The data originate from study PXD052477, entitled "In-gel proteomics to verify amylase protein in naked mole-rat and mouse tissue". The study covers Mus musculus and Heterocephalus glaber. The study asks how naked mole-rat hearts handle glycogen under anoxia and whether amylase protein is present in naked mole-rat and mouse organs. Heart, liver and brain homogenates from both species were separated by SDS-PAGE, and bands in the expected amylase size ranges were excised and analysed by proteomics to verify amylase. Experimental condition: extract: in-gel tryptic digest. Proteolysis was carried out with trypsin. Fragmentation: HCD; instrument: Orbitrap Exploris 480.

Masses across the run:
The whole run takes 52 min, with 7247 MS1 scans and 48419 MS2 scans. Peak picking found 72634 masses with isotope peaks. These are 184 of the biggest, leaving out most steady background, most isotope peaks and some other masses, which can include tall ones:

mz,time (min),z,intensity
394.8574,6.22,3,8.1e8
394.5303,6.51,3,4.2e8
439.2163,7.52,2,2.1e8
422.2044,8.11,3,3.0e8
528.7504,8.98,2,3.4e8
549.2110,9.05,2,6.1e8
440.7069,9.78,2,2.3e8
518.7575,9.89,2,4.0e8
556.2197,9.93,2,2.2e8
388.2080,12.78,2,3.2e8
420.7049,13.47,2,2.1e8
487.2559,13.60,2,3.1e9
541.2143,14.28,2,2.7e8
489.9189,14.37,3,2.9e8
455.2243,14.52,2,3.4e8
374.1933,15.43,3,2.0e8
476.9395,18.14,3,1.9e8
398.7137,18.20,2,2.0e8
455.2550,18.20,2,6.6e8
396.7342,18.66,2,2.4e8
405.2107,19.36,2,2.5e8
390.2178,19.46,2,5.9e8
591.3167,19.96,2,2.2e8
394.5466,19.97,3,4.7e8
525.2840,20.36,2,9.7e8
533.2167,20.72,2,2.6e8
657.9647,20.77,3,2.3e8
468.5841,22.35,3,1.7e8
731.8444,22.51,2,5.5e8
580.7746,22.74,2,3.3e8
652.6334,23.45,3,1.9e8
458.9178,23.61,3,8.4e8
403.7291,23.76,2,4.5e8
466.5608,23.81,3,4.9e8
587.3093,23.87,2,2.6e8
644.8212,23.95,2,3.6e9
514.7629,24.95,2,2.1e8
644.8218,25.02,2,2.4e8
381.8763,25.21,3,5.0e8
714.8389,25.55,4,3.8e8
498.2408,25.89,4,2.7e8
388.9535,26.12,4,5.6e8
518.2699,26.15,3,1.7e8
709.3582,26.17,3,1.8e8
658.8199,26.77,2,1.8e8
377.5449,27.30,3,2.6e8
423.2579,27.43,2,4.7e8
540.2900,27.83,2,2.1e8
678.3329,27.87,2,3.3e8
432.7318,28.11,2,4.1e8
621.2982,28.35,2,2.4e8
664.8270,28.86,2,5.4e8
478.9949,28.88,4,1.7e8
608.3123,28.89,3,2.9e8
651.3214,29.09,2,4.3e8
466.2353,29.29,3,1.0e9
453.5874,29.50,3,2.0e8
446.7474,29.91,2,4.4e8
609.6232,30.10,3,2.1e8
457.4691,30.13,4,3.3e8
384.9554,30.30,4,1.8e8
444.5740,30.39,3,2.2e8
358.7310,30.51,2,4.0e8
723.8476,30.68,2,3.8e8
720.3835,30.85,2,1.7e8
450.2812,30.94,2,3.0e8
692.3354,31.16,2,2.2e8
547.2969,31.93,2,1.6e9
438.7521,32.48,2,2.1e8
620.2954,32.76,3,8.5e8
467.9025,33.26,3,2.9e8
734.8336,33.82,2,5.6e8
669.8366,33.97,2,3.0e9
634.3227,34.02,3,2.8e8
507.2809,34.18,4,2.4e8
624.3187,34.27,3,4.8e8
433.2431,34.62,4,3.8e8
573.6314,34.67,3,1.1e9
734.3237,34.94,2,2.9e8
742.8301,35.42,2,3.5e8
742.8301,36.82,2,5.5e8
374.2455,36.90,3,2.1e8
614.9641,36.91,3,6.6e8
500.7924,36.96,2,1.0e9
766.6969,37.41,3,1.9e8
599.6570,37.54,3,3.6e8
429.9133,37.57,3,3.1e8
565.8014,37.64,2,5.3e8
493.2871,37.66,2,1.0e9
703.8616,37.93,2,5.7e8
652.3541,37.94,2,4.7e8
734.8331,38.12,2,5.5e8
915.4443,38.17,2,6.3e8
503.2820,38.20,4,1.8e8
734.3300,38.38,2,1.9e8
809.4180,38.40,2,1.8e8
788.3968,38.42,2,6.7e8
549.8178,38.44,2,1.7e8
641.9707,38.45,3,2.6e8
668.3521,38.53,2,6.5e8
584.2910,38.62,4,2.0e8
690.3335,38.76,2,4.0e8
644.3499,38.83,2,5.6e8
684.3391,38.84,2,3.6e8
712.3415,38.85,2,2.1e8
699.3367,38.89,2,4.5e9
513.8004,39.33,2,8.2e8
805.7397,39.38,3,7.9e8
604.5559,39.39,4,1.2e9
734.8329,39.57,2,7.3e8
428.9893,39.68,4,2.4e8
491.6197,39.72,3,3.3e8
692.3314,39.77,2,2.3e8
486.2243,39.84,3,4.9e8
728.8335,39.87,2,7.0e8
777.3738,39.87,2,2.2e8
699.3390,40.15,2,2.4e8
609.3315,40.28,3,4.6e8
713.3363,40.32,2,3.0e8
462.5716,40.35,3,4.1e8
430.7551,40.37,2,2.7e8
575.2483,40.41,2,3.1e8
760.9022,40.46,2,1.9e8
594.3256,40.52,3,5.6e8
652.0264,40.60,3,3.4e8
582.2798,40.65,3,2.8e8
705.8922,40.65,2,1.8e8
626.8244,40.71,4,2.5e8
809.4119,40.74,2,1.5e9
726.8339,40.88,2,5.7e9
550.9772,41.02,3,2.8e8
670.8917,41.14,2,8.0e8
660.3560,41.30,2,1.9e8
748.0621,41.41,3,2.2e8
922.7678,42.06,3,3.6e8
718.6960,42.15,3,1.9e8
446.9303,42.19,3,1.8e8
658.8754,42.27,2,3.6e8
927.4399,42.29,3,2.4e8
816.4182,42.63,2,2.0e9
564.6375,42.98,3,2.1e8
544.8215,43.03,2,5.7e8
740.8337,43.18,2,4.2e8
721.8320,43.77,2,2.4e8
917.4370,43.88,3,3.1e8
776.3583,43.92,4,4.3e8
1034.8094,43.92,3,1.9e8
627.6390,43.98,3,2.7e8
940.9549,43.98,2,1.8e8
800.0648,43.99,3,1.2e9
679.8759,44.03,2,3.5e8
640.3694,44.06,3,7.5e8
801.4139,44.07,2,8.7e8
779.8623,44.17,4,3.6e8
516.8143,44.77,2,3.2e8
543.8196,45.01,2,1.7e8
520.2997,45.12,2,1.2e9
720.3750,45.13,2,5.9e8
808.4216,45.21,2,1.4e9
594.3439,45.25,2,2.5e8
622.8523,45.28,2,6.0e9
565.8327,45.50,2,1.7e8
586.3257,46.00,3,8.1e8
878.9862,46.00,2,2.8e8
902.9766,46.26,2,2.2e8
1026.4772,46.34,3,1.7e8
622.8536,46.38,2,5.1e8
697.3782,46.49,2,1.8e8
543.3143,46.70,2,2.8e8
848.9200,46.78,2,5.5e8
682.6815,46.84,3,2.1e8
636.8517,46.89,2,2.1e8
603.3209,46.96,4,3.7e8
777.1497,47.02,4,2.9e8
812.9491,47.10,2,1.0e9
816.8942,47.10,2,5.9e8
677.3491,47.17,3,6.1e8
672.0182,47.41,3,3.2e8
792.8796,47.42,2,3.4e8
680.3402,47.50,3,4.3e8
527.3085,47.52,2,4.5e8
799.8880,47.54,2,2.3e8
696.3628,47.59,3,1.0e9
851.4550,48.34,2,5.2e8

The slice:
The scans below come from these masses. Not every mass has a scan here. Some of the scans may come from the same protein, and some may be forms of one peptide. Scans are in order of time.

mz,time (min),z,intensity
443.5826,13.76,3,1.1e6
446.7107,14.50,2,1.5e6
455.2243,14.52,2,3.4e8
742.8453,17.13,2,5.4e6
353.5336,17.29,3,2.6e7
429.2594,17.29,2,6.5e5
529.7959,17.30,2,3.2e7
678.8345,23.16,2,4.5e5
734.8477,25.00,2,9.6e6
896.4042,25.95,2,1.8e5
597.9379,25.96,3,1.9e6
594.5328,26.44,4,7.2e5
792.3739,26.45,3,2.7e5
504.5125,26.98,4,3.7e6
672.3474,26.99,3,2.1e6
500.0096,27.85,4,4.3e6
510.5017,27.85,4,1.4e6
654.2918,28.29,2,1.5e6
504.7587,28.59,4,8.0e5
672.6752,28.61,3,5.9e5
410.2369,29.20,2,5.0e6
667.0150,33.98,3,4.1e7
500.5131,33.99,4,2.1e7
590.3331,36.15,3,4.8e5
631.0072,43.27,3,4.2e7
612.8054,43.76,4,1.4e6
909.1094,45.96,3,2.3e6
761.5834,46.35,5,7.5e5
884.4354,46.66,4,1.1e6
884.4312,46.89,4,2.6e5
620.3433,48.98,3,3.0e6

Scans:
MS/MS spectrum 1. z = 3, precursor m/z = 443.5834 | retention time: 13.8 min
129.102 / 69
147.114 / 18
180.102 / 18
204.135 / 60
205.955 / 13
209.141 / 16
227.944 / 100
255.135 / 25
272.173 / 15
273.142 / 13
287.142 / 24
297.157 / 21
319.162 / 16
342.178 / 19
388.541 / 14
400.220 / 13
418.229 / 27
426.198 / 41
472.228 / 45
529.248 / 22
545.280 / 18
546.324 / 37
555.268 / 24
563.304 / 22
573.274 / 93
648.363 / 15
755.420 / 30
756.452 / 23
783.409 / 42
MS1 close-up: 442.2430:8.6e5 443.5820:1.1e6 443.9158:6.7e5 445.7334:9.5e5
Identified fragments: 147.11 y1 | 204.14 y2 | 319.16 y3 | 418.23 y4 | 546.32 y5 | 756.45 y7 | 472.23 b4 | 573.27 b5 | 287.14 b5(2+) | 783.41 b7 | 563.30 b10(2+) | 129.10 y1-18 | 400.22 y4-18 | 555.27 b5-18 | 545.28 a5 | 755.42 a7
Sequence: NRSNTPIKVDGK
Probability correct: 99%
From: Glucose-6-phosphate isomerase (Gpi, P06745, Mus musculus)

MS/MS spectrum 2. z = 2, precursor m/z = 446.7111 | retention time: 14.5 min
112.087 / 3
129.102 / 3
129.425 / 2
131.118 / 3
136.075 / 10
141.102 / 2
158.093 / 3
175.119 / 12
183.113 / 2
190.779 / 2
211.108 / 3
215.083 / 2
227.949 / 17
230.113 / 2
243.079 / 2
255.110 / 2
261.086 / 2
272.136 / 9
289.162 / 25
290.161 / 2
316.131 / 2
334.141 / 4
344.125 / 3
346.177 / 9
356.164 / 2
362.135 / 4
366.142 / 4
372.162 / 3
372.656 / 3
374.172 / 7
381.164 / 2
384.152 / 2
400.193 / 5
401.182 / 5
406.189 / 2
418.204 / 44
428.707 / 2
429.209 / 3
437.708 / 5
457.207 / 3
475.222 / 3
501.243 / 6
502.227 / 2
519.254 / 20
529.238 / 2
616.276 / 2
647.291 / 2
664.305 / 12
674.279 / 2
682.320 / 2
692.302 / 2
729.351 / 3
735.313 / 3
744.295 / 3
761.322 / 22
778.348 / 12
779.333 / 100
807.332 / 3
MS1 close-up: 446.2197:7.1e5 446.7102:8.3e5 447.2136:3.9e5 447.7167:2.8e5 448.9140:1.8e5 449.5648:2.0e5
Identified fragments: 175.12 y1 | 289.16 y2 | 418.20 y3 | 519.25 y4 | 682.32 y5 | 779.33 y6 | 211.11 b2 | 374.17 b3 | 475.22 b4 | 158.09 y1-17 | 272.14 y2-17 | 400.19 y3-18 | 401.18 y3-17 | 501.24 y4-18 | 502.23 y4-17 | 664.31 y5-18 | 761.32 y6-18 | 381.16 y6-18(2+) | 356.16 b3-18 | 457.21 b4-18 | 183.11 a2 | 346.18 a3 | 437.71 precursor-18(2+) | 261.09 internal N[-17.0265]Y | 344.13 internal N[-17.0265]YT-18 | 362.14 internal N[-17.0265]YT | 112.09 immonium R-17 | 136.08 immonium Y
Sequence: IN[-17.0265]YTENR
Probability correct: 75%
From: Glucose-6-phosphate isomerase (Gpi, P06745, Mus musculus), if the peptide is right

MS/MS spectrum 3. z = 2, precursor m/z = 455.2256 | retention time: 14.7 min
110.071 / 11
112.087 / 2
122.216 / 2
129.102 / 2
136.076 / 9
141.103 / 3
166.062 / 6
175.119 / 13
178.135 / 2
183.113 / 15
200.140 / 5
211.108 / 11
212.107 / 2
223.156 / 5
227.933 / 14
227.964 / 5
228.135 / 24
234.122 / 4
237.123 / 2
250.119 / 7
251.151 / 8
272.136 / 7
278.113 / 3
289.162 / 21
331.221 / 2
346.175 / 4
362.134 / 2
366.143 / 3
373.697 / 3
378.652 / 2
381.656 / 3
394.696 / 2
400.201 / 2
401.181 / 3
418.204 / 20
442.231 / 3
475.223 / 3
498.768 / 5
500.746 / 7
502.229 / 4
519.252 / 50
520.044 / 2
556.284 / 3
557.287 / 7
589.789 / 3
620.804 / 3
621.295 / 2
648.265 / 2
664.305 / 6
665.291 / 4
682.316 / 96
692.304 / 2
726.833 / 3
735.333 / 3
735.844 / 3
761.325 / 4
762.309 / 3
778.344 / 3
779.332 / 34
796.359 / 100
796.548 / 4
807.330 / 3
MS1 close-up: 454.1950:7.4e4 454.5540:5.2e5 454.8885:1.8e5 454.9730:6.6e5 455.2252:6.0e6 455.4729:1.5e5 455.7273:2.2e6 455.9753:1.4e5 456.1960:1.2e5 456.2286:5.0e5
Identified fragments: 175.12 y1 | 289.16 y2 | 418.20 y3 | 519.25 y4 | 682.32 y5 | 796.36 y6 | 228.14 b2 | 735.33 b6 | 272.14 y2-17 | 401.18 y3-17 | 502.23 y4-17 | 664.31 y5-18 | 665.29 y5-17 | 778.34 y6-18 | 779.33 y6-17 | 211.11 b2-17 | 475.22 b4-17 | 200.14 a2 | 250.12 internal NY-28 | 278.11 internal NY | 112.09 immonium R-17 | 136.08 immonium Y
Sequence: INYTENR
Probability correct: 99%
From: Glucose-6-phosphate isomerase (Gpi, P06745, Mus musculus)

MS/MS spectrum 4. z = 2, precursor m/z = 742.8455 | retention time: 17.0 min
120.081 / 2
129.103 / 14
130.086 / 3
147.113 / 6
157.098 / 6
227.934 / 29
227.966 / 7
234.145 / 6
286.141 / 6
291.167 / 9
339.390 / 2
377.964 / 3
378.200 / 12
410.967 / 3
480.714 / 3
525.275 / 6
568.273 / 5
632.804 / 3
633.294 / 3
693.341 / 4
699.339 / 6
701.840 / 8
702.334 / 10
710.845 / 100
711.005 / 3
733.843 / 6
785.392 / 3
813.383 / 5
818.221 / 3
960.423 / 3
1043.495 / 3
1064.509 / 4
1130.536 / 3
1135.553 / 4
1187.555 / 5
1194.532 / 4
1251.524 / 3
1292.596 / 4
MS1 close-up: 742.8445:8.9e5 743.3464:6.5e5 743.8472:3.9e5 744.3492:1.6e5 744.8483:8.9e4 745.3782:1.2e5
Identified fragments: 147.11 y1 | 234.15 y2 | 291.17 y3 | 378.20 y4 | 525.28 y5 | 157.10 b2 | 286.14 b3 | 699.34 b7 | 813.38 b8 | 960.42 b9 | 480.71 b9(2+) | 1194.53 b11 | 1251.52 b12 | 130.09 y1-17 | 1064.51 y10-64 | 1135.55 y11-64 | 1043.50 b10-64 | 1187.56 b12-64 | 129.10 a2 | 785.39 a8 | 710.85 precursor-64(2+) | 733.84 precursor-18(2+) | 120.08 immonium F
Sequence: GVEAARDNM[+15.9949]FSGSK
Probability correct: 99%
From: Glucose-6-phosphate isomerase (Gpi, P06745, Mus musculus)

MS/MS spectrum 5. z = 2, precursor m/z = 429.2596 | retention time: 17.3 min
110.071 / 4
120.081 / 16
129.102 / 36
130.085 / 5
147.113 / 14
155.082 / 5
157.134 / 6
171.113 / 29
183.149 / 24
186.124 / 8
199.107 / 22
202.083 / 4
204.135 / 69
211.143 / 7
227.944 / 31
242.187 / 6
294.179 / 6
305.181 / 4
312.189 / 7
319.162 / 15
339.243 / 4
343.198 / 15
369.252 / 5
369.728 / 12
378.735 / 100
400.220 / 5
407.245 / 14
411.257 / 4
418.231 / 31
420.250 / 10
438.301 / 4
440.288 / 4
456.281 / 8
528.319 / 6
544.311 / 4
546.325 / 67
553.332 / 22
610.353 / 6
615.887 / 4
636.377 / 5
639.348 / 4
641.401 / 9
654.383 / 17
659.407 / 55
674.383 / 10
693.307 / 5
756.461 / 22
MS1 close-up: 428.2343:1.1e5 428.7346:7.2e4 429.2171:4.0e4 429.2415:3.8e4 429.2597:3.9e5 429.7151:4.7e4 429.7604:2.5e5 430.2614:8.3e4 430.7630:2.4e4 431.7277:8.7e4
Compared with scan 1, the neutral mass is about 471.22 Da lighter. Recurring here: that scan's y1, y2, y3, y4, y5 and y7. Moved by the same mass: that scan's b7 to 312.19 (b3 here).
Identified fragments: 147.11 y1 | 204.14 y2 | 319.16 y3 | 418.23 y4 | 546.33 y5 | 659.41 y6 | 756.46 y7 | 378.74 y7(2+) | 199.11 b2 | 312.19 b3 | 440.29 b4 | 654.38 b6 | 129.10 y1-18 | 130.09 y1-17 | 186.12 y2-18 | 400.22 y4-18 | 528.32 y5-18 | 641.40 y6-18 | 369.73 y7-18(2+) | 294.18 b3-18 | 636.38 b6-18 | 171.11 a2 | 420.25 precursor-18(2+) | 183.15 internal PI-28 | 211.14 internal PI | 242.19 internal IK | 343.20 internal KVD | 456.28 internal IKVD | 553.33 internal PIKVD | 610.35 internal PIKVDG
Sequence: TPIKVDGK
Probability correct: 99%
From: Glucose-6-phosphate isomerase (Gpi, P06745, Mus musculus)

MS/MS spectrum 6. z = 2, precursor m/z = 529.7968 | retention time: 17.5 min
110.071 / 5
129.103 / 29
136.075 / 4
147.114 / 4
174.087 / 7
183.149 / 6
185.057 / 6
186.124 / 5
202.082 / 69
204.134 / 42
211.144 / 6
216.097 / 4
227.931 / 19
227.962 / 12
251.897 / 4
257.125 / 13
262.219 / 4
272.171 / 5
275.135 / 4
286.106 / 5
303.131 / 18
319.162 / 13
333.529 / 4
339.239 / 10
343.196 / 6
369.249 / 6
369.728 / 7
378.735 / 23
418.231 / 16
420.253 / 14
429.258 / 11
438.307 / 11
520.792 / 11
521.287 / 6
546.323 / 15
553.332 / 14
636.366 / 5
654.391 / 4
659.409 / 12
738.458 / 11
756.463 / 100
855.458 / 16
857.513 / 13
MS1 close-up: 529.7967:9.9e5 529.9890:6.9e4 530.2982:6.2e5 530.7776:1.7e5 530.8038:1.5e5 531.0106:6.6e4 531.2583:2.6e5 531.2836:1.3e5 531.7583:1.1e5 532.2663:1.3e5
Compared with scan 5, this peptide measures about 201.07 Da heavier. The two peak together, so the shorter may have broken off the longer in the ion source. Recurring here: that scan's y1, y2, y3, y4, y5, y6, y7 and y7(2+). Shifted by that mass: that scan's b6 to 855.46 (b8 here).
Identified fragments: 147.11 y1 | 204.13 y2 | 319.16 y3 | 418.23 y4 | 546.32 y5 | 659.41 y6 | 756.46 y7 | 378.74 y7(2+) | 857.51 y8 | 429.26 y8(2+) | 202.08 b2 | 303.13 b3 | 855.46 b8 | 129.10 y1-18 | 186.12 y2-18 | 738.46 y7-18 | 369.73 y7-18(2+) | 420.25 y8-18(2+) | 185.06 b2-17 | 286.11 b3-17 | 174.09 a2 | 275.14 a3 | 520.79 precursor-18(2+) | 521.29 precursor-17(2+) | 183.15 internal PI-28 | 211.14 internal PI | 216.10 internal NT | 339.24 internal PIK | 343.20 internal KVD | 438.31 internal PIKV | 553.33 internal PIKVD
Sequence: SNTPIKVDGK
Probability correct: 99%
From: Glucose-6-phosphate isomerase (Gpi, P06745, Mus musculus)

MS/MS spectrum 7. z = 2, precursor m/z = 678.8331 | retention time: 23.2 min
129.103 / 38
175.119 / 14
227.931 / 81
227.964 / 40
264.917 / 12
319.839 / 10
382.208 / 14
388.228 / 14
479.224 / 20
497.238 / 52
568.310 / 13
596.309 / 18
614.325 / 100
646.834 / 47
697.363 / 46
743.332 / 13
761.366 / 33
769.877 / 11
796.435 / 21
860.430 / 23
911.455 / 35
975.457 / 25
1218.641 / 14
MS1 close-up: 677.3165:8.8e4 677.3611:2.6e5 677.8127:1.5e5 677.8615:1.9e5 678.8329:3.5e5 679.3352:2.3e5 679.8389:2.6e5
Identified fragments: 175.12 y1 | 388.23 y3 | 614.33 y5 | 761.37 y6 | 860.43 y7 | 975.46 y8 | 382.21 b4 | 497.24 b5 | 596.31 b6 | 743.33 b7 | 697.36 y6-64 | 796.44 y7-64 | 911.46 y8-64 | 479.22 b5-18 | 568.31 a6 | 646.83 precursor-64(2+)
Sequence: VD[-18.0106]GKDVM[+15.9949]PEVNR
Probability correct: 85%
From: Glucose-6-phosphate isomerase (Gpi, P06745, Mus musculus)

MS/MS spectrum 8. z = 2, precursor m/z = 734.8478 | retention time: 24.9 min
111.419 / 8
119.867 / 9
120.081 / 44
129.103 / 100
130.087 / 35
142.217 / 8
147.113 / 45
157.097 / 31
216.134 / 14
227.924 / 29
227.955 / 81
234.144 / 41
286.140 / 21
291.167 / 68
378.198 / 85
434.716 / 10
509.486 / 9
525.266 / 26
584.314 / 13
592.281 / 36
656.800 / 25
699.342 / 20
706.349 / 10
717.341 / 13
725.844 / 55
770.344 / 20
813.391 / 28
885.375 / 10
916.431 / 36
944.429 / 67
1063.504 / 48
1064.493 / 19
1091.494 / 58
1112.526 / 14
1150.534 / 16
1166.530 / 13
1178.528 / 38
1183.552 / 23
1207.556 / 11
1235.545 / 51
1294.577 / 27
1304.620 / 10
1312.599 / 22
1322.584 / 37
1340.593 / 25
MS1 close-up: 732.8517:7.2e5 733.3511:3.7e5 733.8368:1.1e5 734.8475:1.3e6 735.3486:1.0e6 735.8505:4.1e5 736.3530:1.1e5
Against scan 4, this peptide measures about 16.00 Da lighter. The peaks in common include that scan's b3, b7, b8, y1, y2, y3, y4 and y5. Shifted by that mass: that scan's b9 to 944.43, b11 to 1178.53, b12 to 1235.55.
Identified fragments: 147.11 y1 | 234.14 y2 | 291.17 y3 | 378.20 y4 | 525.27 y5 | 770.34 y7 | 885.38 y8 | 1112.53 y10 | 1183.55 y11 | 592.28 y11(2+) | 1312.60 y12 | 656.80 y12(2+) | 157.10 b2 | 286.14 b3 | 584.31 b6 | 699.34 b7 | 813.39 b8 | 944.43 b9 | 1091.49 b10 | 1178.53 b11 | 1235.55 b12 | 1322.58 b13 | 130.09 y1-17 | 216.13 y2-18 | 1166.53 y11-17 | 1294.58 y12-18 | 129.10 a2 | 916.43 a9 | 1063.50 a10 | 1150.53 a11 | 1207.56 a12 | 725.84 precursor-18(2+) | 120.08 immonium F
Sequence: GVEAARDNMFSGSK
Probability correct: 99%
From: Glucose-6-phosphate isomerase (Gpi, P06745, Mus musculus)

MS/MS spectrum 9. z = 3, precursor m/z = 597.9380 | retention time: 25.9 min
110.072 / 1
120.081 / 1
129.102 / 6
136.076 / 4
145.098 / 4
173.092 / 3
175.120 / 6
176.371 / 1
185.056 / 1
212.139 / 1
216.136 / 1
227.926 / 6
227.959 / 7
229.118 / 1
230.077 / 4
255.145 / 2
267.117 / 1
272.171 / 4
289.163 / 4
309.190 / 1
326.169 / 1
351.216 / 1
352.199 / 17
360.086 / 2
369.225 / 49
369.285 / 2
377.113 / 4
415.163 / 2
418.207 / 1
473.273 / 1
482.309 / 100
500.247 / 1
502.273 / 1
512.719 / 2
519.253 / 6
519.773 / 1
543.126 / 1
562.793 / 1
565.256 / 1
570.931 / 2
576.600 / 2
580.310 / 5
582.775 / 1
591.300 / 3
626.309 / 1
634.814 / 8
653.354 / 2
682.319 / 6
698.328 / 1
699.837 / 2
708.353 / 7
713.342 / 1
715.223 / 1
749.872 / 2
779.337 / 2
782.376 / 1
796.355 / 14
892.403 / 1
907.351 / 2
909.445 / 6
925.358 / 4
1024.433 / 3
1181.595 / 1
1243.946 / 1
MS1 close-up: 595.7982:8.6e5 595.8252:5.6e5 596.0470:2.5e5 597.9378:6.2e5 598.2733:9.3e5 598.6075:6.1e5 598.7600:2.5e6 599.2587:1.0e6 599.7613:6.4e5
Relative to scan 3, the neutral mass is about 882.36 Da heavier. Recurring here: that scan's y1, y2, y3, y4, y5 and y6.
Identified fragments: 175.12 y1 | 289.16 y2 | 418.21 y3 | 519.25 y4 | 682.32 y5 | 796.36 y6 | 909.45 y7 | 562.79 y9(2+) | 1181.60 y10 | 591.30 y10(2+) | 634.81 y11(2+) | 708.35 y12(2+) | 230.08 b2 | 377.11 b3 | 779.34 y6-17 | 626.31 y11-17(2+) | 699.84 y12-17(2+) | 360.09 b3-17 | 120.08 immonium F | 136.08 immonium Y
Sequence: DNM[+15.9949]FSGSKINYTENR
Probability correct: 99%
From: Glucose-6-phosphate isomerase (Gpi, P06745, Mus musculus)

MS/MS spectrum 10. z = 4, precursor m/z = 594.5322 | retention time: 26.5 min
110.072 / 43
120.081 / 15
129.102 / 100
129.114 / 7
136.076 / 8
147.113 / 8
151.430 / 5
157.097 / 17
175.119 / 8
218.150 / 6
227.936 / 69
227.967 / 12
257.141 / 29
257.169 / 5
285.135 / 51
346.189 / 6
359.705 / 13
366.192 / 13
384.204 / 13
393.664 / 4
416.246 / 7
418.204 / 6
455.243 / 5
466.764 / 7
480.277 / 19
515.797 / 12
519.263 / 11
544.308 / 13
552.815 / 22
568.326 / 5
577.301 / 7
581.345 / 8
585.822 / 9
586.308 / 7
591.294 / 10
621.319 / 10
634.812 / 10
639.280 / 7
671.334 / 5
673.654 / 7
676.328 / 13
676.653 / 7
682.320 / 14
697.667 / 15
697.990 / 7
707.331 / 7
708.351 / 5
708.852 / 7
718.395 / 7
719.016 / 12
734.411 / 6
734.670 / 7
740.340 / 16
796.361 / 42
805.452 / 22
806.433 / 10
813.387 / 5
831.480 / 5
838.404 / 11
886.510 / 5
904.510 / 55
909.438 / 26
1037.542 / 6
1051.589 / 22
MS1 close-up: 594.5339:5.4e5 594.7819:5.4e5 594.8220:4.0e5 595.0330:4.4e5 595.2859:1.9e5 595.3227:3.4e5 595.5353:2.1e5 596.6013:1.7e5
Against scan 9, this peptide measures about 583.31 Da heavier. The peaks in common include that scan's y1, y3, y5, y6, y7, y10(2+), y11(2+) and y12(2+). Moved by the same mass: that scan's b2 to 813.39 (b8 here).
Identified fragments: 175.12 y1 | 418.20 y3 | 682.32 y5 | 796.36 y6 | 909.44 y7 | 1037.54 y8 | 519.26 y8(2+) | 591.29 y10(2+) | 634.81 y11(2+) | 708.35 y12(2+) | 673.65 y17(3+) | 740.34 y19(3+) | 157.10 b2 | 813.39 b8 | 838.40 b16-18(2+) | 129.10 a2 | 120.08 immonium F | 129.11 immonium R | 136.08 immonium Y | 708.85 y12(2+) 13C
Sequence: GVEAARDNM[+15.9949]FSGSKINYTENR
Probability correct: 99%
From: Glucose-6-phosphate isomerase (Gpi, P06745, Mus musculus)
Probably mixed in: HFVALSTNTAK/2 at m/z 594.82, with 147.11 y1 | 218.15 y2 | 285.14 b2 | 384.20 b3 | 455.24 b4 | 568.33 b5 | 621.32 y6 | 904.51 y9

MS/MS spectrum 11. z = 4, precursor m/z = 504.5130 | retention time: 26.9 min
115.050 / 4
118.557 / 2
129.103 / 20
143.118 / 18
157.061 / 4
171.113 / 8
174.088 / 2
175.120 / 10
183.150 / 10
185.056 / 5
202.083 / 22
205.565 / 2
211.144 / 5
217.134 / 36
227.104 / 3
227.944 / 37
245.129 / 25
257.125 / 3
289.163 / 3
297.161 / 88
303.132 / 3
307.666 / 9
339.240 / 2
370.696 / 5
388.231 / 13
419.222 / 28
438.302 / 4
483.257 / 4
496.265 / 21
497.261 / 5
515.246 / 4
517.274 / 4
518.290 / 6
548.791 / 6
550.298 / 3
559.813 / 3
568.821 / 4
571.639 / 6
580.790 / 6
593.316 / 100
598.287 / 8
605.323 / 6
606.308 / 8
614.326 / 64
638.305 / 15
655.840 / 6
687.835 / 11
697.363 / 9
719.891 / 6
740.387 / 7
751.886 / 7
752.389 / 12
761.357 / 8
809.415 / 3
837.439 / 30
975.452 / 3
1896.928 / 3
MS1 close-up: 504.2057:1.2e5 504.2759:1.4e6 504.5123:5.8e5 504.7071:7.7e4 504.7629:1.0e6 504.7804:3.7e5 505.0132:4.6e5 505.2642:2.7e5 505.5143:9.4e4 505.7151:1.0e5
Relative to scan 7, this peptide measures about 658.37 Da heavier. Recurring here: that scan's y1, y3, y5, y6 and y8.
Identified fragments: 175.12 y1 | 289.16 y2 | 388.23 y3 | 517.27 y4 | 614.33 y5 | 307.67 y5(2+) | 761.36 y6 | 975.45 y8 | 580.79 y10(2+) | 638.31 y11(2+) | 687.84 y12(2+) | 751.89 y13(2+) | 571.64 y15(3+) | 605.32 y16(3+) | 202.08 b2 | 303.13 b3 | 697.36 y6-64 | 548.79 y10-64(2+) | 606.31 y11-64(2+) | 655.84 y12-64(2+) | 719.89 y13-64(2+) | 185.06 b2-17 | 837.44 b8-18 | 419.22 b8-18(2+) | 174.09 a2 | 339.24 internal PIK | 752.39 y13(2+) 13C
Sequence: SNTPIKVDGKDVM[+15.9949]PEVNR
Probability correct: 99%
From: Glucose-6-phosphate isomerase (Gpi, P06745, Mus musculus)

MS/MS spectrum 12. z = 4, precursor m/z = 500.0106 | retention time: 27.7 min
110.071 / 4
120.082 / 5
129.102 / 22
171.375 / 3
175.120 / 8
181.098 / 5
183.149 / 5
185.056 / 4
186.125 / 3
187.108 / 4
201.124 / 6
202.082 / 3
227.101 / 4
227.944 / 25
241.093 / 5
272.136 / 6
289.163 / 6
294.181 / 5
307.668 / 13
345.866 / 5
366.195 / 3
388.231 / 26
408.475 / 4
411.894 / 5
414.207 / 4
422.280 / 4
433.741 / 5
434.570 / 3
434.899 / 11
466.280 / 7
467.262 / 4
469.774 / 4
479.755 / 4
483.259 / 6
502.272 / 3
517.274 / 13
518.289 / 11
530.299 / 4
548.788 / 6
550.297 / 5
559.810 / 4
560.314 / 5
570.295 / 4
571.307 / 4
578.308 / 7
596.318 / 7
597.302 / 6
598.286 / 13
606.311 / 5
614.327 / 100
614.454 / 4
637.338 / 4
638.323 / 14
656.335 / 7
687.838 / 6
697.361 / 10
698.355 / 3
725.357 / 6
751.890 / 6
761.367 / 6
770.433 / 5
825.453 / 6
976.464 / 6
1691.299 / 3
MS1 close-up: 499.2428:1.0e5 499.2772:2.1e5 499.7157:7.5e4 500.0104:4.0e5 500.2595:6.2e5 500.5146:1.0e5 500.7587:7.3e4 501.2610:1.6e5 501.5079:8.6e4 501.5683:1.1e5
Against scan 11, this peptide measures about 18.01 Da lighter. The peaks in common include scan 11's y2, y3, y4, y5, y5(2+), y6, y12(2+) and y13(2+).
Identified fragments: 175.12 y1 | 289.16 y2 | 388.23 y3 | 517.27 y4 | 614.33 y5 | 307.67 y5(2+) | 761.37 y6 | 687.84 y12(2+) | 751.89 y13(2+) | 637.34 y17(3+) | 202.08 b2 | 570.30 b16(3+) | 272.14 y2-17 | 596.32 y5-18 | 597.30 y5-17 | 697.36 y6-64 | 185.06 b2-17 | 181.10 internal T[-18.0106]P | 186.13 internal GK | 294.18 internal T[-18.0106]PI | 422.28 internal T[-18.0106]PIK
Sequence: SNT[-18.0106]PIKVDGKDVM[+15.9949]PEVNR
Probability correct: 85%
From: Glucose-6-phosphate isomerase (Gpi, P06745, Mus musculus)

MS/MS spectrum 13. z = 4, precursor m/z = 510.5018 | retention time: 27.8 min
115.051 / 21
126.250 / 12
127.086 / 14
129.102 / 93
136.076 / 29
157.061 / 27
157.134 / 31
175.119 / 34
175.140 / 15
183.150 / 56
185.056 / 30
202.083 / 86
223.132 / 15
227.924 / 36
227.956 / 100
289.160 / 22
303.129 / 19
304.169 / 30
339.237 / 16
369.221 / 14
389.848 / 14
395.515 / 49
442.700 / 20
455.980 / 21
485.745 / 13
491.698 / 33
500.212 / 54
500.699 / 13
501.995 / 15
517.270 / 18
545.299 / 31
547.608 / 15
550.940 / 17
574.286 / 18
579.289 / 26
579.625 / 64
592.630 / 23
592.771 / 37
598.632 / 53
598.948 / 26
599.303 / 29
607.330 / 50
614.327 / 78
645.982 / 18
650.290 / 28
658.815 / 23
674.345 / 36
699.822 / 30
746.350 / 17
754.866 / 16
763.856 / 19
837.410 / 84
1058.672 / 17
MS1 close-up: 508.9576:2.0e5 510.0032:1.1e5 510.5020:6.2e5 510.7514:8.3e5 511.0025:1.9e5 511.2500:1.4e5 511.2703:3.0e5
Against scan 11, this peptide measures about 23.96 Da heavier. The peaks in common include that scan's b2, b3, y1, y2, y4 and y5. Moved by the same mass, divided by the ion's charge: that scan's y10(2+) to 592.77, y11(2+) to 650.29, y12(2+) to 699.82, y13(2+) to 763.86, y15(3+) to 579.63.
Identified fragments: 175.12 y1 | 289.16 y2 | 517.27 y4 | 614.33 y5 | 500.21 y8(2+) | 592.77 y10(2+) | 395.52 y10(3+) | 650.29 y11(2+) | 699.82 y12(2+) | 763.86 y13(2+) | 579.63 y15(3+) | 202.08 b2 | 303.13 b3 | 491.70 y8-17(2+) | 754.87 y13-18(2+) | 185.06 b2-17 | 339.24 internal PIK
Sequence: SNTPIKVDGKDVM[+15.9949]PEVNR and an aluminium ion in place of three protons (+23.958 Da), position not fixed by the fragments
Probability correct: 90%
From: Glucose-6-phosphate isomerase (Gpi, P06745, Mus musculus)

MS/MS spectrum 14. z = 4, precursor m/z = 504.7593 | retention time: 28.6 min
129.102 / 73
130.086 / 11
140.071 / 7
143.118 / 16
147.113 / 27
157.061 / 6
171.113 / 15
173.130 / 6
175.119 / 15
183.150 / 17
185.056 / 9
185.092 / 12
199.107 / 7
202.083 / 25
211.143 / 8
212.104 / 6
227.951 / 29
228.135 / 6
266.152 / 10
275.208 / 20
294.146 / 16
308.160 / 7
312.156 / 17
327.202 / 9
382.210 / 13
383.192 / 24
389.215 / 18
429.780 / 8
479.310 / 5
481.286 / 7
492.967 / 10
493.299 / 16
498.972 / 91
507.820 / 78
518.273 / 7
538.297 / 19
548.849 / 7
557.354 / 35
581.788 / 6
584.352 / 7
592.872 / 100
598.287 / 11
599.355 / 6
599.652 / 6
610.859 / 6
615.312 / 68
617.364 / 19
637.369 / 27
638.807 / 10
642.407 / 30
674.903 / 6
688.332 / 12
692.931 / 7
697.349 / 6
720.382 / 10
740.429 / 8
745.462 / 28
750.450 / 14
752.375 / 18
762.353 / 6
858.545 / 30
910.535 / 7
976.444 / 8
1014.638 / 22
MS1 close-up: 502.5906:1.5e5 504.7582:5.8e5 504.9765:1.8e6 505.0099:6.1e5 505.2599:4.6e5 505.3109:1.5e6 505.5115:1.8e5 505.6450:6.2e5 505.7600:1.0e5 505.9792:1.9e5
Against scan 11, this peptide measures about 0.99 Da heavier. Recurring here: scan 11's b2 and y1. Shifted by that mass, divided by the ion's charge: that scan's y3 to 389.22, y5 to 615.31, y5(2+) to 308.16, y6 to 762.35, y8 to 976.44.
Identified fragments: 175.12 y1 | 389.22 y3 | 615.31 y5 | 308.16 y5(2+) | 762.35 y6 | 976.44 y8 | 688.33 y12(2+) | 752.38 y13(2+) | 202.08 b2 | 740.43 b7 | 598.29 y5-17 | 720.38 y13-64(2+) | 185.06 b2-17
Sequence: SNTPIKVDGKDVM[+15.9949]PEVN[+0.9840]R
Probability correct: 95%
From: Glucose-6-phosphate isomerase (Gpi, P06745, Mus musculus)

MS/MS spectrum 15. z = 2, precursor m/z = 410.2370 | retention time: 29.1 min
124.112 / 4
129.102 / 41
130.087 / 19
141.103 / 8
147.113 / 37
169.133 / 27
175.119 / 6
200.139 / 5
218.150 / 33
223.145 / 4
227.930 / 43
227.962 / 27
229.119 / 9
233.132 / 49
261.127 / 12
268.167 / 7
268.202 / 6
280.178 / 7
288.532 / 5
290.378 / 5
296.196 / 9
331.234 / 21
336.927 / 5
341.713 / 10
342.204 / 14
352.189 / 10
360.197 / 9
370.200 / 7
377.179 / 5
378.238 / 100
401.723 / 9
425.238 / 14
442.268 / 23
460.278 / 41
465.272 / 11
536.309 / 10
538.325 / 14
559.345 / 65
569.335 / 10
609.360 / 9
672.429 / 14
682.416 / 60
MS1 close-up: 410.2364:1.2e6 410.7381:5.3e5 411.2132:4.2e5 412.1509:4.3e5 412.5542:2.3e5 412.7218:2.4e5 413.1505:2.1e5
Identified fragments: 147.11 y1 | 218.15 y2 | 331.23 y3 | 460.28 y4 | 559.35 y5 | 280.18 y5(2+) | 672.43 y6 | 261.13 b2 | 360.20 b3 | 129.10 y1-18 | 130.09 y1-17 | 200.14 y2-18 | 442.27 y4-18 | 296.20 b3-64 | 425.24 b4-64 | 538.33 b5-64 | 609.36 b6-64 | 233.13 a2 | 378.24 precursor-64(2+) | 401.72 precursor-17(2+) | 229.12 internal VE | 342.20 internal LVE
Sequence: M[+15.9949]LVELAK
Probability correct: 99%
From: Glucose-6-phosphate isomerase (Gpi, P06745, Mus musculus)

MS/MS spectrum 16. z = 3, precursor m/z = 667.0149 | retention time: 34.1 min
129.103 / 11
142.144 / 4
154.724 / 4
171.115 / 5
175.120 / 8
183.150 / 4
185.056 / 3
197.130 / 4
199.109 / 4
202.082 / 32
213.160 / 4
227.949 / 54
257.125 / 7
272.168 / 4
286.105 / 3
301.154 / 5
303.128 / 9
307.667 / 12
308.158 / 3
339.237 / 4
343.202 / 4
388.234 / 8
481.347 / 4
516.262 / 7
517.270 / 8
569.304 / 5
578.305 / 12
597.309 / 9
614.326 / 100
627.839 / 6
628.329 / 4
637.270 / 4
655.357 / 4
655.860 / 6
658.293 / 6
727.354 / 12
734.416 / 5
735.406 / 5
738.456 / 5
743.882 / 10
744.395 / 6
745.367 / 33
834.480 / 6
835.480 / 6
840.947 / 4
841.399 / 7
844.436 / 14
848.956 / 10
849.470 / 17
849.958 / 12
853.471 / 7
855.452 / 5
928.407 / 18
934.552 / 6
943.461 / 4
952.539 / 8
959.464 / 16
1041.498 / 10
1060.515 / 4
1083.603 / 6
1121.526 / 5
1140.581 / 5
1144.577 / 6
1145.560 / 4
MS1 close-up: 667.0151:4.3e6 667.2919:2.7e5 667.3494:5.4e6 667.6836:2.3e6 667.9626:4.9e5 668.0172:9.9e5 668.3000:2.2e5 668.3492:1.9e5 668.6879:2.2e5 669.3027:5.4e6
Compared with scan 11, this peptide measures about 16.00 Da lighter. Shared peaks include scan 11's b2, b3, y1, y3, y4, y5 and y5(2+). Moved by the same mass, divided by the ion's charge: that scan's y6 to 745.37, y8 to 959.46, y13(2+) to 743.88.
Identified fragments: 175.12 y1 | 388.23 y3 | 517.27 y4 | 614.33 y5 | 307.67 y5(2+) | 745.37 y6 | 844.44 y7 | 959.46 y8 | 1144.58 y10 | 743.88 y13(2+) | 848.96 y15(2+) | 202.08 b2 | 303.13 b3 | 855.45 b8 | 578.31 b11(2+) | 627.84 b12(2+) | 727.35 y6-18 | 185.06 b2-17 | 286.11 b3-17 | 569.30 b11-18(2+) | 171.12 internal TP-28 | 199.11 internal TP | 301.15 internal DGK | 339.24 internal PIK
Sequence: SNTPIKVDGKDVMPEVNR
Probability correct: 99%
From: Glucose-6-phosphate isomerase (Gpi, P06745, Mus musculus)

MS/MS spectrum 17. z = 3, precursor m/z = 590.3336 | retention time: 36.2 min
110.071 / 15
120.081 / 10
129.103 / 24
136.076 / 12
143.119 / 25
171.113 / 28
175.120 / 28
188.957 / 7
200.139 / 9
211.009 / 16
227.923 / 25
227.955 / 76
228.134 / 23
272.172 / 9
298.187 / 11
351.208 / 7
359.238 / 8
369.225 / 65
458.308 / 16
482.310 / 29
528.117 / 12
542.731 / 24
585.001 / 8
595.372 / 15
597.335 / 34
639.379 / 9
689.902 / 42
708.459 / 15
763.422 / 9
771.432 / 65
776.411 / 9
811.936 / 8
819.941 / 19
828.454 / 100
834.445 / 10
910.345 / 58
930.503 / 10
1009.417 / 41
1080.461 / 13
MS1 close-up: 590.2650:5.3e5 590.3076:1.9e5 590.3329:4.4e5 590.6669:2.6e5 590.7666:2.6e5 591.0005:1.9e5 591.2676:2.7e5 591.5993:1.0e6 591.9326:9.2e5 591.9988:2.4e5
Identified fragments: 175.12 y1 | 359.24 y3 | 458.31 y4 | 595.37 y5 | 298.19 y5(2+) | 708.46 y6 | 639.38 y11(2+) | 689.90 y12(2+) | 771.43 y13(2+) | 828.45 y14(2+) | 228.13 b2 | 819.94 y14-17(2+) | 200.14 a2 | 143.12 internal AV-28 | 171.11 internal AV | 110.07 immonium H | 136.08 immonium Y
Sequence: INYTENRAVLHVALR
Probability correct: 99%
From: Glucose-6-phosphate isomerase (Gpi, P06745, Mus musculus)

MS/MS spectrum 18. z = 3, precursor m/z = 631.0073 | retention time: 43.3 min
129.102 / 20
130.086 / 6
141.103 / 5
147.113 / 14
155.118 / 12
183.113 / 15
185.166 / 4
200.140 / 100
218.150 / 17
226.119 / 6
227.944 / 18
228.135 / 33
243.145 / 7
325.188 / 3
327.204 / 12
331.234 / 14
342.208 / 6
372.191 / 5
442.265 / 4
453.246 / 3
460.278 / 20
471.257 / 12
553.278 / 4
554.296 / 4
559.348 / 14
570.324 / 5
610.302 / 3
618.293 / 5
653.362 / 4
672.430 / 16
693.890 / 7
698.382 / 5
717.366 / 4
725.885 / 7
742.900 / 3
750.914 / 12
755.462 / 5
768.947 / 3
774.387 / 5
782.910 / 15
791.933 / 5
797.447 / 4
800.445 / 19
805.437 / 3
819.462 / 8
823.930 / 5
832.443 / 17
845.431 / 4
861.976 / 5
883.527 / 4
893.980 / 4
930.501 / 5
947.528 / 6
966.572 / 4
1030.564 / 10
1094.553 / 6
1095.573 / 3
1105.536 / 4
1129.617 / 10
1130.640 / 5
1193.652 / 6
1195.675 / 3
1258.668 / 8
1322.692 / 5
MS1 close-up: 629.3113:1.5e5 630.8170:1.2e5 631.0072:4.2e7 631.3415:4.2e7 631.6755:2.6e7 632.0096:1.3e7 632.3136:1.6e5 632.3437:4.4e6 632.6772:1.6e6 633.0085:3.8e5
Against scan 15, this peptide measures about 1071.54 Da heavier. Recurring here: scan 15's y1, y2, y3, y4, y5 and y6.
Identified fragments: 147.11 y1 | 218.15 y2 | 331.23 y3 | 460.28 y4 | 559.35 y5 | 672.43 y6 | 819.46 y7 | 947.53 y8 | 1094.55 y9 | 1322.69 y11 | 725.89 y12(2+) | 782.91 y13(2+) | 832.44 y14(2+) | 228.14 b2 | 327.20 b3 | 698.38 b6 | 797.45 b7 | 610.30 b10(2+) | 129.10 y1-18 | 130.09 y1-17 | 442.27 y4-18 | 883.53 y8-64 | 930.50 y8-17 | 1030.56 y9-64 | 1258.67 y11-64 | 693.89 y12-64(2+) | 717.37 y12-17(2+) | 750.91 y13-64(2+) | 774.39 y13-17(2+) | 800.45 y14-64(2+) | 823.93 y14-17(2+) | 200.14 a2 | 243.15 internal NK | 372.19 internal NKE | 471.26 internal VNKE
Sequence: NLVNKEVM[+15.9949]QM[+15.9949]LVELAK
Probability correct: 99%
From: Glucose-6-phosphate isomerase (Gpi, P06745, Mus musculus)

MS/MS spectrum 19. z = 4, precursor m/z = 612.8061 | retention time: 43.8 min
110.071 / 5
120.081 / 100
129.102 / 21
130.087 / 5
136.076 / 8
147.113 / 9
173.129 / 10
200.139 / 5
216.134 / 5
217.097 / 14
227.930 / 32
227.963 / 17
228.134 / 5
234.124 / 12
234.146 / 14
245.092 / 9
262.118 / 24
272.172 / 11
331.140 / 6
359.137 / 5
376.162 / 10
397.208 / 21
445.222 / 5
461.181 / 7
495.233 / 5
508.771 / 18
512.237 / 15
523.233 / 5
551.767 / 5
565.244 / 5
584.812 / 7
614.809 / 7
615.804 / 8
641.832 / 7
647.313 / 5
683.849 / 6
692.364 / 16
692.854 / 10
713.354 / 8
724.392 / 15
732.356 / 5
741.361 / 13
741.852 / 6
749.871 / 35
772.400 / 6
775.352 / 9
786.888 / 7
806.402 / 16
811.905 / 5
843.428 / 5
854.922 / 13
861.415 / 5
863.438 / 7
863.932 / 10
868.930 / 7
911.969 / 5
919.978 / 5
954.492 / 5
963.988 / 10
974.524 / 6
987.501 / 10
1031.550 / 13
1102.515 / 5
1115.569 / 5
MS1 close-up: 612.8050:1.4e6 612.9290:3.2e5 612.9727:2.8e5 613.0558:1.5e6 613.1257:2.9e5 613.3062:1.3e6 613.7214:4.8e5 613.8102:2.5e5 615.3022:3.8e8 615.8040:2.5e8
Identified fragments: 147.11 y1 | 234.15 y2 | 397.21 y3 | 512.24 y4 | 724.39 y6 | 974.52 y8 | 1031.55 y9 | 584.81 y10(2+) | 641.83 y11(2+) | 692.36 y12(2+) | 749.87 y13(2+) | 806.40 y14(2+) | 863.44 y15(2+) | 919.98 y16(2+) | 262.12 b2 | 376.16 b3 | 523.23 b4 | 129.10 y1-18 | 130.09 y1-17 | 216.13 y2-18 | 683.85 y12-17(2+) | 741.36 y13-17(2+) | 854.92 y15-17(2+) | 954.49 y17-18(2+) | 245.09 b2-17 | 359.14 b3-17 | 234.12 a2 | 200.14 internal LN-28 | 228.13 internal LN | 110.07 immonium H | 120.08 immonium F | 136.08 immonium Y | 863.93 y15(2+) 13C
Sequence: FNNFSLNLN[+0.9840]TNHGHILVDYSK
Probability correct: 85%
Could also be: FNNFSLNLNTN[+0.9840]HGHILVDYSK - 10%
From: Glucose-6-phosphate isomerase (Gpi, P06745, Mus musculus)

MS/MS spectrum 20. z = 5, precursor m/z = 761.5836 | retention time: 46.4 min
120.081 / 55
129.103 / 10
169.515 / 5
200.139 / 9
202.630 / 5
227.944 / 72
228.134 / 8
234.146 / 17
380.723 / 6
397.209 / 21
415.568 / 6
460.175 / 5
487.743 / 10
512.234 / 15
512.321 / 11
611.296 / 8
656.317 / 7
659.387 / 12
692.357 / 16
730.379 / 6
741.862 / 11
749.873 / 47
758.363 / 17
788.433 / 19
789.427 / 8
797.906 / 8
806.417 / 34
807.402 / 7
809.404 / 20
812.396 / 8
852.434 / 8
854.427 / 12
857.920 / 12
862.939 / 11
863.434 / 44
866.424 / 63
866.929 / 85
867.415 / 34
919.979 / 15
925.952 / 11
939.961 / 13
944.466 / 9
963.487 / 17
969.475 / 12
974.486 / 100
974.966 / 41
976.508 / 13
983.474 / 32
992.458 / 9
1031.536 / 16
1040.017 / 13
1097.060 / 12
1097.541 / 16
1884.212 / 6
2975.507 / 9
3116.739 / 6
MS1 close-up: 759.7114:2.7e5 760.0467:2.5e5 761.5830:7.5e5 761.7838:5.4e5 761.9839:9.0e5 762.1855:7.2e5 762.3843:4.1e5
Identified fragments: 234.15 y2 | 397.21 y3 | 512.23 y4 | 611.30 y5 | 1031.54 y9 | 692.36 y12(2+) | 749.87 y13(2+) | 806.42 y14(2+) | 863.43 y15(2+) | 919.98 y16(2+) | 963.49 y17(2+) | 512.32 b4 | 659.39 b5 | 788.43 b6 | 974.49 b8 | 487.74 b8(2+) | 809.40 b13(2+) | 866.42 b14(2+) | 939.96 b15(2+) | 983.47 b16(2+) | 1040.02 b17(2+) | 1097.06 b18(2+) | 129.10 y1-18 | 797.91 y14-17(2+) | 854.43 y15-18(2+) | 857.92 b14-17(2+) | 974.97 b16-17(2+) | 200.14 internal LN-28 | 228.13 internal LN | 758.36 internal PERFNN | 120.08 immonium F | 866.93 b14(2+) 13C
Sequence: LRELFEADPERFNNFSLNLN[+0.9840]TNHGHILVDYSK
Probability correct: 50%
Could also be: LRELFEADPERFNNFSLN[+0.9840]LNTNHGHILVDYSK - 45%
From: Glucose-6-phosphate isomerase (Gpi, P06745, Mus musculus)

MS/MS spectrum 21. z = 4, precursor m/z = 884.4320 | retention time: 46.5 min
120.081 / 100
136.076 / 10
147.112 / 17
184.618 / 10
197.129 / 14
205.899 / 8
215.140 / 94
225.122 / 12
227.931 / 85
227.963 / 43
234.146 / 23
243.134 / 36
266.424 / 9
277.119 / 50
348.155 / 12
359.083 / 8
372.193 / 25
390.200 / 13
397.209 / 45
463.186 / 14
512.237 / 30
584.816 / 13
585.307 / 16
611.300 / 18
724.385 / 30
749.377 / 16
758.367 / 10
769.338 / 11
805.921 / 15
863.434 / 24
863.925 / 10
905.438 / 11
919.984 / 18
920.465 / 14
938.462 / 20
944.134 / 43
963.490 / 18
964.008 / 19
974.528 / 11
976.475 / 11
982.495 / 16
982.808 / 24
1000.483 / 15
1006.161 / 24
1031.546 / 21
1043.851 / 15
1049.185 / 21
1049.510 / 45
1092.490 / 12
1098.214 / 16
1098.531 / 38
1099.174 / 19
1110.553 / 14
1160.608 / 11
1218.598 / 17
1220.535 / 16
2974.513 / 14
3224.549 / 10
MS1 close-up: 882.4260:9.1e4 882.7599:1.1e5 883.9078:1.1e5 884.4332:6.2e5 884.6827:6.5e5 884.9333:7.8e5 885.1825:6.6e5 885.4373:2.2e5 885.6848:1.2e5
Relative to scan 19, the neutral mass is about 1086.50 Da heavier. Recurring here: scan 19's y3, y4, y6, y8, y9, y10(2+), y15(2+) and y16(2+).
Identified fragments: 147.11 y1 | 234.15 y2 | 397.21 y3 | 512.24 y4 | 611.30 y5 | 724.39 y6 | 974.53 y8 | 1031.55 y9 | 584.82 y10(2+) | 749.38 y13(2+) | 805.92 y14(2+) | 863.43 y15(2+) | 919.98 y16(2+) | 963.49 y17(2+) | 944.13 y24(3+) | 982.50 y25(3+) | 1006.16 y26(3+) | 1049.19 y27(3+) | 1098.21 y28(3+) | 243.13 b2 | 390.20 b3 | 905.44 b15(2+) | 225.12 b2-18 | 372.19 b3-18 | 215.14 a2 | 277.12 internal FE | 348.16 internal FEA | 463.19 internal FEAD | 120.08 immonium F | 136.08 immonium Y | 1049.51 y27(3+) 13C
Sequence: ELFEADPERFNNFSLN[+0.9840]LNTNHGHILVDYSK
Probability correct: 98%
From: Glucose-6-phosphate isomerase (Gpi, P06745, Mus musculus)

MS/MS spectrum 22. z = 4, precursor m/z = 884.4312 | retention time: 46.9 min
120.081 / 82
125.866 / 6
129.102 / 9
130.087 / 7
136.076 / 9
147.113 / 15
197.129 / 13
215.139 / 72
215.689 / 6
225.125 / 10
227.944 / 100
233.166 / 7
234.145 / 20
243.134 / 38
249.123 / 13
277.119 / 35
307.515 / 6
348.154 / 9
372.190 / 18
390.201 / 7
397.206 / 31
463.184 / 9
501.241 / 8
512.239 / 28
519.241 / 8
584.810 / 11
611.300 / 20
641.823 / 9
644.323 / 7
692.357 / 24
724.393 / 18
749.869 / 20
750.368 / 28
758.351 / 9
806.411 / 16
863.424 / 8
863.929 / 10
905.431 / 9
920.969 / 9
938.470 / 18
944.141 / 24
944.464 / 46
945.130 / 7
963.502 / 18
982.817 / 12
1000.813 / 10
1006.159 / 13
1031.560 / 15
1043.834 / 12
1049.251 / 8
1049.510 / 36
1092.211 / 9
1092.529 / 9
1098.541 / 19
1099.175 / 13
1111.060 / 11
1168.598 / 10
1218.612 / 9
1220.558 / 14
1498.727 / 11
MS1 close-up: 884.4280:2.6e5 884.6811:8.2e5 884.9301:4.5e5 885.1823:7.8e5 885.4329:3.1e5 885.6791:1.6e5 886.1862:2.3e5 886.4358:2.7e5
Same precursor as scan 21 and at about the same time. A modification may sit on another residue here, which would move the fragments between the two sites. Shared peaks include scan 21's y5, y6, y9, y10(2+), y15(2+), y17(2+), y24(3+) and y26(3+).
Identified fragments: 147.11 y1 | 234.15 y2 | 397.21 y3 | 512.24 y4 | 611.30 y5 | 724.39 y6 | 1031.56 y9 | 1168.60 y10 | 584.81 y10(2+) | 641.82 y11(2+) | 692.36 y12(2+) | 1498.73 y13 | 749.87 y13(2+) | 806.41 y14(2+) | 863.42 y15(2+) | 963.50 y17(2+) | 944.14 y24(3+) | 1006.16 y26(3+) | 243.13 b2 | 390.20 b3 | 519.24 b4 | 905.43 b15(2+) | 129.10 y1-18 | 130.09 y1-17 | 225.13 b2-18 | 372.19 b3-18 | 501.24 b4-18 | 215.14 a2 | 249.12 internal FE-28 | 277.12 internal FE | 348.15 internal FEA | 463.18 internal FEAD | 120.08 immonium F | 136.08 immonium Y | 750.37 y13(2+) 13C | 863.93 y15(2+) 13C
Sequence: ELFEADPERFNNFSLNLN[+0.9840]TNHGHILVDYSK
Probability correct: 95%
From: Glucose-6-phosphate isomerase (Gpi, P06745, Mus musculus)

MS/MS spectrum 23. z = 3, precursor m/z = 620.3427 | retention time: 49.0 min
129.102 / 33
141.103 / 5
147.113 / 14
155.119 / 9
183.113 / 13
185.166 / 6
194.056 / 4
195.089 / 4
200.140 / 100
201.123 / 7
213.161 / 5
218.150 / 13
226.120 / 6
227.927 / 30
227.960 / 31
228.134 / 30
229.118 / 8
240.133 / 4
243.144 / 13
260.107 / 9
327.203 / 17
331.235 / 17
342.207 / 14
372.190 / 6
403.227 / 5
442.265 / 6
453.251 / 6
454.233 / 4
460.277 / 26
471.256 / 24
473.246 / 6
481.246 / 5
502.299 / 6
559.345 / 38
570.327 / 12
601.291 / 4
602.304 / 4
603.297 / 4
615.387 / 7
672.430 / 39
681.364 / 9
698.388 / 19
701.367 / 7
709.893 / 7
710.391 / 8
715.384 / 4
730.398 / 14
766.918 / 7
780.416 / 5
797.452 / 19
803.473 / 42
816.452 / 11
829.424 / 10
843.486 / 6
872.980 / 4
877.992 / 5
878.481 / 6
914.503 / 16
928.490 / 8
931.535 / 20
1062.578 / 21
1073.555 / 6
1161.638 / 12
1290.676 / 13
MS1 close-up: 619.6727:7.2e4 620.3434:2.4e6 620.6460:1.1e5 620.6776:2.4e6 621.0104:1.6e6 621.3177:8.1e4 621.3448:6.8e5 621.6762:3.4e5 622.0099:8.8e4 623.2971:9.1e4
Compared with scan 18, the neutral mass is about 31.99 Da lighter. Recurring here: scan 18's b6, b7, y1, y2, y3, y4, y5 and y6. Shifted by that mass, divided by the ion's charge: scan 18's y9 to 1062.58, y11 to 1290.68, y12(2+) to 709.89, y13(2+) to 766.92, y14(2+) to 816.45.
Identified fragments: 147.11 y1 | 218.15 y2 | 331.24 y3 | 460.28 y4 | 559.35 y5 | 672.43 y6 | 803.47 y7 | 931.54 y8 | 1062.58 y9 | 1161.64 y10 | 1290.68 y11 | 709.89 y12(2+) | 766.92 y13(2+) | 816.45 y14(2+) | 872.98 y15(2+) | 228.13 b2 | 327.20 b3 | 698.39 b6 | 797.45 b7 | 928.49 b8 | 129.10 y1-18 | 201.12 y2-17 | 442.27 y4-18 | 914.50 y8-17 | 701.37 y12-17(2+) | 681.36 b6-17 | 780.42 b7-17 | 200.14 a2 | 185.17 internal LV-28 | 213.16 internal LV | 229.12 internal EV | 243.14 internal NK | 260.11 internal MQ | 372.19 internal NKE | 471.26 internal VNKE | 473.25 internal MLVE | 710.39 y12(2+) 13C
Sequence: NLVNKEVMQMLVELAK
Probability correct: 99%
From: Glucose-6-phosphate isomerase (Gpi, P06745, Mus musculus)

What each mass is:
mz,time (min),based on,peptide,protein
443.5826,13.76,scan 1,NRSNTPIKVDGK,Gpi
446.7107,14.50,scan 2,IN[-17.0265]YTENR (uncertain),"Gpi, if the peptide is right"
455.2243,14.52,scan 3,INYTENR,Gpi
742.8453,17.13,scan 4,GVEAARDNM[+15.9949]FSGSK,Gpi
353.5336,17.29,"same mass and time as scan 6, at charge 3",SNTPIKVDGK,Gpi
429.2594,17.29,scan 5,TPIKVDGK,Gpi
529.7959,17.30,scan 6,SNTPIKVDGK,Gpi
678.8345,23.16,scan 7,VD[-18.0106]GKDVM[+15.9949]PEVNR,Gpi
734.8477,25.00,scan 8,GVEAARDNMFSGSK,Gpi
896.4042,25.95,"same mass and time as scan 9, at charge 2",DNM[+15.9949]FSGSKINYTENR,Gpi
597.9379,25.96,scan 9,DNM[+15.9949]FSGSKINYTENR,Gpi
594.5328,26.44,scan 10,GVEAARDNM[+15.9949]FSGSKINYTENR,Gpi
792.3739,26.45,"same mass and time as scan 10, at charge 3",GVEAARDNM[+15.9949]FSGSKINYTENR,Gpi
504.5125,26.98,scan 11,SNTPIKVDGKDVM[+15.9949]PEVNR,Gpi
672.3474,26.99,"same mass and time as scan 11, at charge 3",SNTPIKVDGKDVM[+15.9949]PEVNR,Gpi
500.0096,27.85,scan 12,SNT[-18.0106]PIKVDGKDVM[+15.9949]PEVNR,Gpi
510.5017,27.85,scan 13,SNTPIKVDGKDVM[+15.9949]PEVNR with an aluminium ion in place of three protons (+23.958 Da) (unlocalised),Gpi
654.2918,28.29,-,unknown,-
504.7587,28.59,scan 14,SNTPIKVDGKDVM[+15.9949]PEVN[+0.9840]R,Gpi
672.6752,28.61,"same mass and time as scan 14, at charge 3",SNTPIKVDGKDVM[+15.9949]PEVN[+0.9840]R,Gpi
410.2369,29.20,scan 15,M[+15.9949]LVELAK,Gpi
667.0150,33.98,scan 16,SNTPIKVDGKDVMPEVNR,Gpi
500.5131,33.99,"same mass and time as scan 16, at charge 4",SNTPIKVDGKDVMPEVNR,Gpi
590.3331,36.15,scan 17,INYTENRAVLHVALR,Gpi
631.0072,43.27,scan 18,NLVNKEVM[+15.9949]QM[+15.9949]LVELAK,Gpi
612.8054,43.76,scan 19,FNNFSLNLN[+0.9840]TNHGHILVDYSK (site uncertain),Gpi
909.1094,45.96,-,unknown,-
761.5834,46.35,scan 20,LRELFEADPERFNNFSLNLN[+0.9840]TNHGHILVDYSK (site uncertain),Gpi
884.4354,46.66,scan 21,ELFEADPERFNNFSLN[+0.9840]LNTNHGHILVDYSK,Gpi
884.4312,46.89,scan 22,ELFEADPERFNNFSLNLN[+0.9840]TNHGHILVDYSK,Gpi
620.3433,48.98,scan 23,NLVNKEVMQMLVELAK,Gpi

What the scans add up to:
- Scans 1, 3, 4, 5, 6, 7, 8, 9, 10, 11, 12, 13, 14, 15, 16, 17, 18, 19, 20, 21, 22 and 23: 15 peptides of Glucose-6-phosphate isomerase (Gpi, P06745, Mus musculus). These scans cover residues 26-73 and 76-124 of its 558 residues. Scan 2 may belong here too.